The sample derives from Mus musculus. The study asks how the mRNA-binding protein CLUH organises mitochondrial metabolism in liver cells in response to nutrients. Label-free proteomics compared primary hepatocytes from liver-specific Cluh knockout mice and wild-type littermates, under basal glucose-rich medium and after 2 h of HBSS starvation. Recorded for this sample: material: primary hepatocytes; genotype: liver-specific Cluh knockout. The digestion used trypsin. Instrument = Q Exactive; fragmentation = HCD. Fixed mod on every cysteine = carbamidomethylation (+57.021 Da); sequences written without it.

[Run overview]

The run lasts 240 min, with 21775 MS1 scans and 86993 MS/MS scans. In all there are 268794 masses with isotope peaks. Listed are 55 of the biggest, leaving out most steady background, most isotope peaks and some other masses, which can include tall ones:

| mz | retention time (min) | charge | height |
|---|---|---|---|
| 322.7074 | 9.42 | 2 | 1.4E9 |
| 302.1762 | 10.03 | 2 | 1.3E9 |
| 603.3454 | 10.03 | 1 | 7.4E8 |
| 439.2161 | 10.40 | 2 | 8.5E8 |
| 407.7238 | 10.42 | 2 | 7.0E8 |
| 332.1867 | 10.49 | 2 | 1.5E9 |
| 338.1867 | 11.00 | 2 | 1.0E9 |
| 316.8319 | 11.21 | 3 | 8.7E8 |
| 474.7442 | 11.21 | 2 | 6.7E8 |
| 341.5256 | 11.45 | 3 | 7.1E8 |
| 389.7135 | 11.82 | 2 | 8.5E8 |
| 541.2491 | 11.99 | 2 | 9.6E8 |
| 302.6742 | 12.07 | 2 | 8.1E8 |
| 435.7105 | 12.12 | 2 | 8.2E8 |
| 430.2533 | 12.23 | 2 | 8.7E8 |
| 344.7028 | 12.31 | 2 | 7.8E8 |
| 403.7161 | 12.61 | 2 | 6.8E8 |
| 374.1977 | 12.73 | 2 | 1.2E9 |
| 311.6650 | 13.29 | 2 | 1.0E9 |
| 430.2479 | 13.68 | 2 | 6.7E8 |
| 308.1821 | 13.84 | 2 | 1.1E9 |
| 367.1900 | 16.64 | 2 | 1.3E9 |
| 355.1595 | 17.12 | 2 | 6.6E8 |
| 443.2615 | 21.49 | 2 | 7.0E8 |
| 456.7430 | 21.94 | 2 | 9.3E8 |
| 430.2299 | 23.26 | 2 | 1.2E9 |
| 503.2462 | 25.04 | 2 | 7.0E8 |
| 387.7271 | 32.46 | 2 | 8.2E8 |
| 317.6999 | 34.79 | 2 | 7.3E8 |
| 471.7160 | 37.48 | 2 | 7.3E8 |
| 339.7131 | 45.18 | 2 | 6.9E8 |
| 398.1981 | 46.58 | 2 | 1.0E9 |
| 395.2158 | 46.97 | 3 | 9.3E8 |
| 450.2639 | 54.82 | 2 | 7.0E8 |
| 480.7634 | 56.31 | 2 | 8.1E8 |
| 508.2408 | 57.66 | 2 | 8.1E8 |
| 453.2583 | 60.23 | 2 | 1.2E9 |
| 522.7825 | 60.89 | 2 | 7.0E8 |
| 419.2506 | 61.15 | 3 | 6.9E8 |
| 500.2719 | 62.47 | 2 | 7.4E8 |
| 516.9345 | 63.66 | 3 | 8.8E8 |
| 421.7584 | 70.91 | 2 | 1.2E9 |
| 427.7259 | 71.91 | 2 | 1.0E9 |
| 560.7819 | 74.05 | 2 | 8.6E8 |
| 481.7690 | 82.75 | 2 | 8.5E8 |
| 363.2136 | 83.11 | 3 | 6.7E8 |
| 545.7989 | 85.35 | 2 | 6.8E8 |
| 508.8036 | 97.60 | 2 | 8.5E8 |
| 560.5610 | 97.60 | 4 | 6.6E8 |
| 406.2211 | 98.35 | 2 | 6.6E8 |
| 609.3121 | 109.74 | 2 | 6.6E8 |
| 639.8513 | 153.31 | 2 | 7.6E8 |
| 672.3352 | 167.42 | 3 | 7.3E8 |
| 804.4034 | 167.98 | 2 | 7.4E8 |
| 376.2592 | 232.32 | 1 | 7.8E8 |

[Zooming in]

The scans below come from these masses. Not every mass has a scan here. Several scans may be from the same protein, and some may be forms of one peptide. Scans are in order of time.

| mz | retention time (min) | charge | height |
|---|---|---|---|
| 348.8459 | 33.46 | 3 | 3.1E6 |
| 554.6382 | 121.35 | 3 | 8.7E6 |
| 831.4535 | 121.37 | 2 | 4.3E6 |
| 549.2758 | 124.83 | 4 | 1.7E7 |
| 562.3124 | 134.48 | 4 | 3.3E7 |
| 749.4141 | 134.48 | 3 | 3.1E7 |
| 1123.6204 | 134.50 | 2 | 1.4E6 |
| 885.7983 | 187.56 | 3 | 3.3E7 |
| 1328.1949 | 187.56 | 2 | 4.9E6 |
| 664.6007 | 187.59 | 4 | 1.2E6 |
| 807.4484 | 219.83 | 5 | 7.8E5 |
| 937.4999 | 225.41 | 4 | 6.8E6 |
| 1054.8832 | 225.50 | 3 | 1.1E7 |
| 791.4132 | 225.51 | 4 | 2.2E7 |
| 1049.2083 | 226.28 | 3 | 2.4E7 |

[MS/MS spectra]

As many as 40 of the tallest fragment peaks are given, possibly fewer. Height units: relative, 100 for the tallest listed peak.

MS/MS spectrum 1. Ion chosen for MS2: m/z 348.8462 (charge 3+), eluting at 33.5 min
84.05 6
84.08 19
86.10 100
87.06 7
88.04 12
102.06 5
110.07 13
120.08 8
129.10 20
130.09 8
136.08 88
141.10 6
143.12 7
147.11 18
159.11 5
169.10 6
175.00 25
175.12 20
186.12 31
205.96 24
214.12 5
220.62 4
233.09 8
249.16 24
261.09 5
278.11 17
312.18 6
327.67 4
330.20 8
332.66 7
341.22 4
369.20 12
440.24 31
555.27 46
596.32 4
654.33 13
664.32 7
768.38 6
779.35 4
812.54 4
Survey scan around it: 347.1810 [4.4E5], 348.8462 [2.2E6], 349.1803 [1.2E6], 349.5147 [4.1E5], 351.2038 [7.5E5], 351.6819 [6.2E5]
ID: LYNVDAGHR, 99%
Protein: Prohibitin 1 (Phb1, P67778)
Interpreted peaks: 86.10 (immonium L/I), 87.06 (immonium N), 88.04 (immonium D), 110.07 (immonium H), 136.08 (immonium Y), 175.12 (y1), 186.12 (internal-NV-28), 214.12 (internal-NV), 220.62 (y4^2), 249.16 (a2), 278.11 (internal-YN), 312.18 (y2), 327.67 (y6^2), 369.20 (y3), 440.24 (y4), 555.27 (y5), 654.33 (y6), 768.38 (y7)

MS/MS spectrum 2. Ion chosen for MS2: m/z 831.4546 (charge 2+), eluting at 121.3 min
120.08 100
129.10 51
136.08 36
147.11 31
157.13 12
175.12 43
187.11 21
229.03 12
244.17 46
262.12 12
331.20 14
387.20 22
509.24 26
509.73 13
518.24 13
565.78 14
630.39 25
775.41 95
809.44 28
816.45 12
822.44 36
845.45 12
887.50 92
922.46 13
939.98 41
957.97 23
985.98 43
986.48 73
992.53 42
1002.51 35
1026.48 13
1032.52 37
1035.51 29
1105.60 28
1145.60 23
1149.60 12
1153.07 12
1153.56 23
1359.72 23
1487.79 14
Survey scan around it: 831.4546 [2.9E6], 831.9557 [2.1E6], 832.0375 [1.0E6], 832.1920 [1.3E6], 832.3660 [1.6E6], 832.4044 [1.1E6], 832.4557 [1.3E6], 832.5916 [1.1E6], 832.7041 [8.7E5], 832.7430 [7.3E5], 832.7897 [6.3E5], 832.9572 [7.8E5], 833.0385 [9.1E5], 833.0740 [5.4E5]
ID: SVVARFDAGELITQR, 99%
Protein: Prohibitin 1 (Phb1, P67778)
Interpreted peaks: 120.08 (immonium F), 175.12 (y1), 187.11 (b2), 387.20 (y3-17), 630.39 (y5), 775.41 (b7), 816.45 (y7), 822.44 (p-18^2), 887.50 (y8), 1002.51 (y9), 1032.52 (b10), 1145.60 (b11), 1149.60 (y10), 1359.72 (b13), 1487.79 (b14)

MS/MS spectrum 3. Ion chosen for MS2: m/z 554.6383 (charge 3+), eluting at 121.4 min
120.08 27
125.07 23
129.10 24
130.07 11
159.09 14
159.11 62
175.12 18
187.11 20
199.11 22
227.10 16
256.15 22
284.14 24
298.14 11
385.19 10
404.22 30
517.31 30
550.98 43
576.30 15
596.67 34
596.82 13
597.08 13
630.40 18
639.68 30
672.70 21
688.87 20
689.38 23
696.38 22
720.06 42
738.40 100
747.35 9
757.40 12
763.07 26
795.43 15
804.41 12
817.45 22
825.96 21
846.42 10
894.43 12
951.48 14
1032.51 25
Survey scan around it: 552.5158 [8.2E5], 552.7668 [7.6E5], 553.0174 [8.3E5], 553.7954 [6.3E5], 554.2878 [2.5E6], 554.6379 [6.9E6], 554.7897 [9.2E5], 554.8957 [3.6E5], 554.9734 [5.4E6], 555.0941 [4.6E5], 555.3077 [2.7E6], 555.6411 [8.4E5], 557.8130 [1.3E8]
The same neutral mass as scan 2, in a different charge state and at about the same time. Recurring here: scan 2's b2, b10, y1 and y5.
ID: SVVARFDAGELITQR, 90%
Protein: Prohibitin 1 (Phb1, P67778)
Interpreted peaks: 120.08 (immonium F), 159.11 (a2), 175.12 (y1), 187.11 (b2), 404.22 (y3), 517.31 (y4), 630.40 (y5), 688.87 (y12^2), 738.40 (y13^2), 757.40 (b7-18), 1032.51 (b10)

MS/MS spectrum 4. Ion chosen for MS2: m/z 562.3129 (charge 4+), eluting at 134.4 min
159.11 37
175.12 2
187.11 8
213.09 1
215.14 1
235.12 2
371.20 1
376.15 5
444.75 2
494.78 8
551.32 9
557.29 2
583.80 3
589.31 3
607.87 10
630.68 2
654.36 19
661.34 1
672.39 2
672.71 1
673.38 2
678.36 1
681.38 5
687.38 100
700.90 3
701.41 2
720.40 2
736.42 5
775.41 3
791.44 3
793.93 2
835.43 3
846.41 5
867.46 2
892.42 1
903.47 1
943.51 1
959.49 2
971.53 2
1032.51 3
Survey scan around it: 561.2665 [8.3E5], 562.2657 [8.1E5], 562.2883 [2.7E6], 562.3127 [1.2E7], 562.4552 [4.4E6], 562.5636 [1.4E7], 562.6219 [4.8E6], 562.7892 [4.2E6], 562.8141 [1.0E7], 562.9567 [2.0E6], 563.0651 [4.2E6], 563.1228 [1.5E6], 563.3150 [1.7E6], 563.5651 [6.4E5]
Relative to scan 2, the neutral mass is about 584.33 Da heavier. Recurring here: scan 2's b2, b7, b10 and y1.
ID: SVVARFDAGELITQRELVSR, 99%
Protein: Prohibitin 1 (Phb1, P67778)
Interpreted peaks: 159.11 (a2), 175.12 (y1), 187.11 (b2), 215.14 (internal-IT), 494.78 (y8^2), 551.32 (y9^2), 607.87 (y10^2), 630.68 (y16^3), 654.36 (y17^3), 672.39 (y11^2), 687.38 (y18^3), 700.90 (y12^2), 720.40 (y19^3), 736.42 (y13^2), 775.41 (b7), 793.93 (y14^2), 867.46 (y15^2), 903.47 (b9), 943.51 (b17^2), 971.53 (y8-17), 1032.51 (b10)

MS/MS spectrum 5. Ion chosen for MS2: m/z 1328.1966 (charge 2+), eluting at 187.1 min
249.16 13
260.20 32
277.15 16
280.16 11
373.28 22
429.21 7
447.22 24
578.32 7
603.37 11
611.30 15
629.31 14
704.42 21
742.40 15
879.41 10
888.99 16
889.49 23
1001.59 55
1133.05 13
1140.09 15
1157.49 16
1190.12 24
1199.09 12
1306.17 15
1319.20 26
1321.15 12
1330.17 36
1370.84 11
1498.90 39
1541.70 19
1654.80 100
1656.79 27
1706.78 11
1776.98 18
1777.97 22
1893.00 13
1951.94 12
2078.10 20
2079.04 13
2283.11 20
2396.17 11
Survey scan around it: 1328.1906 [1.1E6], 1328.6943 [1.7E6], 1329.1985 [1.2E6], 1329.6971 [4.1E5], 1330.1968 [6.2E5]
ID: IYTSIGEDYDERVLPSITTEILK, 90%
Protein: Prohibitin 1 (Phb1, P67778)
Interpreted peaks: 249.16 (a2), 260.20 (y2), 277.15 (b2), 373.28 (y3), 447.22 (b4-18), 578.32 (b5), 603.37 (y5), 629.31 (internal-PSITTE), 704.42 (y6), 879.41 (b8), 888.99 (y15^2), 889.49 (y15^2 13C), 1001.59 (y9), 1133.05 (b20-18^2), 1157.49 (b10), 1190.12 (y21^2), 1319.20 (p-18^2), 1498.90 (y13), 1541.70 (b13), 1654.80 (b14), 1776.98 (y15), 1777.97 (y15 13C), 1951.94 (b17), 2078.10 (y18), 2283.11 (b20), 2396.17 (b21)

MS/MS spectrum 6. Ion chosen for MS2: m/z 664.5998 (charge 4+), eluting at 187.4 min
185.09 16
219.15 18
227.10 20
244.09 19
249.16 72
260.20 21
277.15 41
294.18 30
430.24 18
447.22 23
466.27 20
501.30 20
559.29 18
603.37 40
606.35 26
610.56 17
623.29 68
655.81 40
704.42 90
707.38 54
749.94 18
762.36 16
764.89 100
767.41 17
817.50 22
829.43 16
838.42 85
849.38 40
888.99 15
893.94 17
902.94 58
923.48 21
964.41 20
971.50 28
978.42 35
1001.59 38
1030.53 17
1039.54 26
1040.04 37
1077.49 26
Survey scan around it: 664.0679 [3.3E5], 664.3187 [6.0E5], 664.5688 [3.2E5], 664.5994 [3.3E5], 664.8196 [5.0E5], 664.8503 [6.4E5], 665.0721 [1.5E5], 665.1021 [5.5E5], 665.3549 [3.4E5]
Same neutral mass as scan 5, at another charge and at about the same time. Shared peaks include that scan's b2, y2, y5, y6, y9 and y15^2.
ID: IYTSIGEDYDERVLPSITTEILK, 90%
Protein: Prohibitin 1 (Phb1, P67778)
Interpreted peaks: 249.16 (a2), 260.20 (y2), 277.15 (b2), 447.22 (b4-18), 501.30 (y9^2), 603.37 (y5), 704.42 (y6), 749.94 (y13^2), 762.36 (b13-18^2), 817.50 (y7), 888.99 (y15^2), 1001.59 (y9), 1030.53 (y18-18^2), 1039.54 (y18^2), 1040.04 (y18^2 13C)

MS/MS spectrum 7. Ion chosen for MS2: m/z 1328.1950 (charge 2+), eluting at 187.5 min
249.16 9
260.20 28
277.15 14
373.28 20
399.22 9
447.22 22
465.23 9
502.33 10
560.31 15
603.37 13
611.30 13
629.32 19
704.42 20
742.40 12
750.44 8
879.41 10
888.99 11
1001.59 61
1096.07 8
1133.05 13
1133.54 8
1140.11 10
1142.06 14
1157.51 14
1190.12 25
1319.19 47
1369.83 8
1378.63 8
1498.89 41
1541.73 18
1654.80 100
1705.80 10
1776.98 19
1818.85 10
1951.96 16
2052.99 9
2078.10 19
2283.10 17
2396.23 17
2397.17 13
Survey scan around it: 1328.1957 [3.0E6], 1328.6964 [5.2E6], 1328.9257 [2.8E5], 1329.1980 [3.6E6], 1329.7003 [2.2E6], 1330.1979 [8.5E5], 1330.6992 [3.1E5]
Same precursor as scan 5 and at about the same time. Shared peaks include scan 5's y3, y5, y6, y9, y13, y15, y15^2 and y21^2.
ID: IYTSIGEDYDERVLPSITTEILK, 99%
Protein: Prohibitin 1 (Phb1, P67778)
Interpreted peaks: 249.16 (a2), 260.20 (y2), 277.15 (b2), 373.28 (y3), 399.22 (internal-PSIT), 447.22 (b4-18), 465.23 (b4), 502.33 (y4), 560.31 (b5-18), 603.37 (y5), 629.32 (internal-PSITTE), 704.42 (y6), 879.41 (b8), 888.99 (y15^2), 1001.59 (y9), 1096.07 (y19^2), 1133.05 (b20-18^2), 1133.54 (b20-17^2), 1142.06 (b20^2), 1157.51 (b10), 1190.12 (y21^2), 1319.19 (p-18^2), 1369.83 (y12), 1498.89 (y13), 1541.73 (b13), 1654.80 (b14), 1776.98 (y15), 1951.96 (b17), 2283.10 (b20)

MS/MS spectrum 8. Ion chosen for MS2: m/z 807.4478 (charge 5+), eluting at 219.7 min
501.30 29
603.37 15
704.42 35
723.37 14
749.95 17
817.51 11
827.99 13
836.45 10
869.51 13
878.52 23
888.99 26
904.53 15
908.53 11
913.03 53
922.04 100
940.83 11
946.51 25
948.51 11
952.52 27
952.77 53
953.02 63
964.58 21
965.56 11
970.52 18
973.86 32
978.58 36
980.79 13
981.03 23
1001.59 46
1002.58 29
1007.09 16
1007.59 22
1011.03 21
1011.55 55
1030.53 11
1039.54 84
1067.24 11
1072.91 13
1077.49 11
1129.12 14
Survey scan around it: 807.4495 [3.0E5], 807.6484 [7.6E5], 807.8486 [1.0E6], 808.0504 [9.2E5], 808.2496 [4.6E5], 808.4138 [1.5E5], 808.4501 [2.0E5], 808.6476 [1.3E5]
Against scan 5, the neutral mass is about 1377.82 Da heavier. Recurring here: that scan's y5, y6, y9 and y15^2.
ID: ILFRPVASQLPRIYTSIGEDYDERVLPSITTEILK, 90%
Protein: Prohibitin 1 (Phb1, P67778)
Interpreted peaks: 501.30 (y9^2), 603.37 (y5), 704.42 (y6), 749.95 (y13^2), 817.51 (y7), 827.99 (b14^2), 869.51 (b15-18^2), 878.52 (b15^2), 888.99 (y15^2), 904.53 (y8), 913.03 (b16-18^2), 922.04 (b16^2), 940.83 (b24^3), 946.51 (y16^2), 973.86 (b25^3), 978.58 (b17^2), 1001.59 (y9), 1007.09 (b18^2), 1007.59 (b18^2 13C), 1011.03 (y17^2), 1011.55 (b26^3), 1030.53 (y18-18^2), 1039.54 (y18^2), 1072.91 (b28^3), 1129.12 (b20^2)

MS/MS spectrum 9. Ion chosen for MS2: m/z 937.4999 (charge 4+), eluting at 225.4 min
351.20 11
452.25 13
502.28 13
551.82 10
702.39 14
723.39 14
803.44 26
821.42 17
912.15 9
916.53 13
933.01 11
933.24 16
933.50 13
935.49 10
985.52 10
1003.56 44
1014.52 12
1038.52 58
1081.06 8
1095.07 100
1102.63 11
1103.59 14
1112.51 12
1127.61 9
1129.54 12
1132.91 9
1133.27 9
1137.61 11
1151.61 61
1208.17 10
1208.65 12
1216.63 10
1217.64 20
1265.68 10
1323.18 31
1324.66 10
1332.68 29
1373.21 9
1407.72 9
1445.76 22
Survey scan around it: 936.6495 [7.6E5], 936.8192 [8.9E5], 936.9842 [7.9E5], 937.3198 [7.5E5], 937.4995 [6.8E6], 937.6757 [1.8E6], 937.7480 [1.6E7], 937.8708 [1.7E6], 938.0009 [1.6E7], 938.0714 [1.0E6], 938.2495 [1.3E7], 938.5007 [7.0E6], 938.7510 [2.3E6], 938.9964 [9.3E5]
ID: ELVSRQVSDDLTERAATFGLILDDVSLTHLTFGK, 90%
Protein: Prohibitin 1 (Phb1, P67778)
Interpreted peaks: 351.20 (y3), 452.25 (y4), 502.28 (y9^2), 551.82 (y10^2), 702.39 (y6), 723.39 (y13^2), 803.44 (y7), 916.53 (y8), 933.24 (p-17^4), 933.50 (p-17^4 13C), 1003.56 (y9), 1014.52 (b9), 1038.52 (b19^2), 1095.07 (b20^2), 1102.63 (y10), 1129.54 (b10), 1151.61 (b21^2), 1217.64 (y11), 1323.18 (b24^2), 1332.68 (y12), 1407.72 (b26-17^2), 1445.76 (y13)

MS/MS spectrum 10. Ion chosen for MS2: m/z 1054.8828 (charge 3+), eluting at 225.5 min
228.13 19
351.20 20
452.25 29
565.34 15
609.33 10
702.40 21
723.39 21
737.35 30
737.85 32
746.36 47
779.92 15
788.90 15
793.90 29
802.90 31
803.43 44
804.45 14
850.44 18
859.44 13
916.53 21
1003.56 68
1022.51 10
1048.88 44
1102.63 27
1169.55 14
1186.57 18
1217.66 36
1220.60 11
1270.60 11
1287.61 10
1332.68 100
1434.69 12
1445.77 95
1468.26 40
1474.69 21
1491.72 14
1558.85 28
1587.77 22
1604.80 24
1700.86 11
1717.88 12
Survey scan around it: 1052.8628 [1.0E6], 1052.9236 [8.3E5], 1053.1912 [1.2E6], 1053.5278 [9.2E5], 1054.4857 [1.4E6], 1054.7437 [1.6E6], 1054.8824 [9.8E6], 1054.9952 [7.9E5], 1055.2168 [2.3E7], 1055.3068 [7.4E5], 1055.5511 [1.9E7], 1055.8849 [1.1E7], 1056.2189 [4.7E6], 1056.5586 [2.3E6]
Against scan 9, the neutral mass is about 584.34 Da lighter. Recurring here: scan 9's y6, y8, y9, y10, y11, y12, y13 and y13^2. Moved by the same mass, divided by the ion's charge: scan 9's b19^2 to 746.36 (b14^2 here), b20^2 to 802.90 (b15^2 here), b21^2 to 859.44 (b16^2 here).
ID: QVSDDLTERAATFGLILDDVSLTHLTFGK, 99%
Protein: Prohibitin 1 (Phb1, P67778)
Interpreted peaks: 228.13 (b2), 351.20 (y3), 452.25 (y4), 565.34 (y5), 609.33 (y11^2), 702.40 (y6), 723.39 (y13^2), 737.35 (b14-18^2), 737.85 (b14-17^2), 746.36 (b14^2), 793.90 (b15-18^2), 802.90 (b15^2), 850.44 (b16-18^2), 859.44 (b16^2), 916.53 (y8), 1003.56 (y9), 1048.88 (p-18^3), 1102.63 (y10), 1169.55 (b11-17), 1186.57 (b11), 1217.66 (y11), 1270.60 (b12-17), 1287.61 (b12), 1332.68 (y12), 1434.69 (b13), 1445.77 (y13), 1468.26 (y27^2), 1474.69 (b14-17), 1491.72 (b14), 1558.85 (y14), 1587.77 (b15-17), 1604.80 (b15), 1700.86 (b16-17), 1717.88 (b16)

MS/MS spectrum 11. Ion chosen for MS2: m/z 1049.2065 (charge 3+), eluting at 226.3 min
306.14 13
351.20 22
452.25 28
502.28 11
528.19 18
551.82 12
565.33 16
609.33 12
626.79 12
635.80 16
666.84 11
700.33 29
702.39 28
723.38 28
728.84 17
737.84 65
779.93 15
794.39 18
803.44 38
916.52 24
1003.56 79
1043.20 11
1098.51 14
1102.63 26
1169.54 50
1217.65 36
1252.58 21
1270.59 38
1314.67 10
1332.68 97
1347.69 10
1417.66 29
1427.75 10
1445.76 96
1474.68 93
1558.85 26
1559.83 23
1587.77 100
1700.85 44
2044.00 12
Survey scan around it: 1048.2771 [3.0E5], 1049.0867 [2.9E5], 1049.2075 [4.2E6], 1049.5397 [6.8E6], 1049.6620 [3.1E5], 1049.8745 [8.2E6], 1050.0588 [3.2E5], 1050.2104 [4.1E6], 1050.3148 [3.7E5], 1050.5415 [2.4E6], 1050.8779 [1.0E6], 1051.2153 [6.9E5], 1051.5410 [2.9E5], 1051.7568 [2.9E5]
Relative to scan 10, the neutral mass is about 17.03 Da lighter. Recurring here: scan 10's y9, y10, y11, y11^2, y12, y13, y13^2 and y14. Shifted by that mass, divided by the ion's charge: that scan's b11 to 1169.54, b12 to 1270.59, b13 to 1417.66, b14 to 1474.68, b14^2 to 737.84.
ID: (-17.03)-QVSDDLTERAATFGLILDDVSLTHLTFGK, 99%
Protein: Prohibitin 1 (Phb1, P67778)
Interpreted peaks: 306.14 (internal-TFG), 351.20 (y3), 452.25 (y4), 502.28 (y9^2), 528.19 (b5), 551.82 (y10^2), 565.33 (y5), 609.33 (y11^2), 626.79 (b12-18^2), 635.80 (b12^2), 666.84 (y12^2), 700.33 (b13-18^2), 702.39 (y6), 723.38 (y13^2), 728.84 (b14-18^2), 737.84 (b14^2), 779.93 (y14^2), 794.39 (b15^2), 803.44 (y7), 916.52 (y8), 1003.56 (y9), 1043.20 (p-18^3), 1098.51 (b10), 1102.63 (y10), 1169.54 (b11), 1217.65 (y11), 1252.58 (b12-18), 1270.59 (b12), 1314.67 (y12-18), 1332.68 (y12), 1347.69 (b25^2), 1417.66 (b13), 1427.75 (y13-18), 1445.76 (y13), 1474.68 (b14), 1558.85 (y14), 1587.77 (b15), 1700.85 (b16), 2044.00 (b19)

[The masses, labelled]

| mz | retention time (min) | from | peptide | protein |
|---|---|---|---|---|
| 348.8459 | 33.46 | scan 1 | LYNVDAGHR | Phb1 |
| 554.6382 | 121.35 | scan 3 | SVVARFDAGELITQR | Phb1 |
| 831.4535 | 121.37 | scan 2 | SVVARFDAGELITQR | Phb1 |
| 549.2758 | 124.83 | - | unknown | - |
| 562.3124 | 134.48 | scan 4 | SVVARFDAGELITQRELVSR | Phb1 |
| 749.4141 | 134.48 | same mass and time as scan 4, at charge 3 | SVVARFDAGELITQRELVSR | Phb1 |
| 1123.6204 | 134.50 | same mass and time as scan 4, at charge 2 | SVVARFDAGELITQRELVSR | Phb1 |
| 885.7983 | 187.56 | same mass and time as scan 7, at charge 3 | IYTSIGEDYDERVLPSITTEILK | Phb1 |
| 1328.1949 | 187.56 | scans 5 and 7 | IYTSIGEDYDERVLPSITTEILK | Phb1 |
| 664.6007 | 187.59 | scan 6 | IYTSIGEDYDERVLPSITTEILK | Phb1 |
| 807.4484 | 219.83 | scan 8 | ILFRPVASQLPRIYTSIGEDYDERVLPSITTEILK | Phb1 |
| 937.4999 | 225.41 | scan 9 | ELVSRQVSDDLTERAATFGLILDDVSLTHLTFGK | Phb1 |
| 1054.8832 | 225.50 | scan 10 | QVSDDLTERAATFGLILDDVSLTHLTFGK | Phb1 |
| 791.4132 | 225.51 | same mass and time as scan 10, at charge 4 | QVSDDLTERAATFGLILDDVSLTHLTFGK | Phb1 |
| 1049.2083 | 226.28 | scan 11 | (-17.03)-QVSDDLTERAATFGLILDDVSLTHLTFGK | Phb1 |

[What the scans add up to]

- Scans 1, 2, 3, 4, 5, 6, 7, 8, 9, 10 and 11: 7 peptides of Prohibitin 1 (Phb1, P67778). These scans cover residues 27-35 and 94-177 of its 272 residues.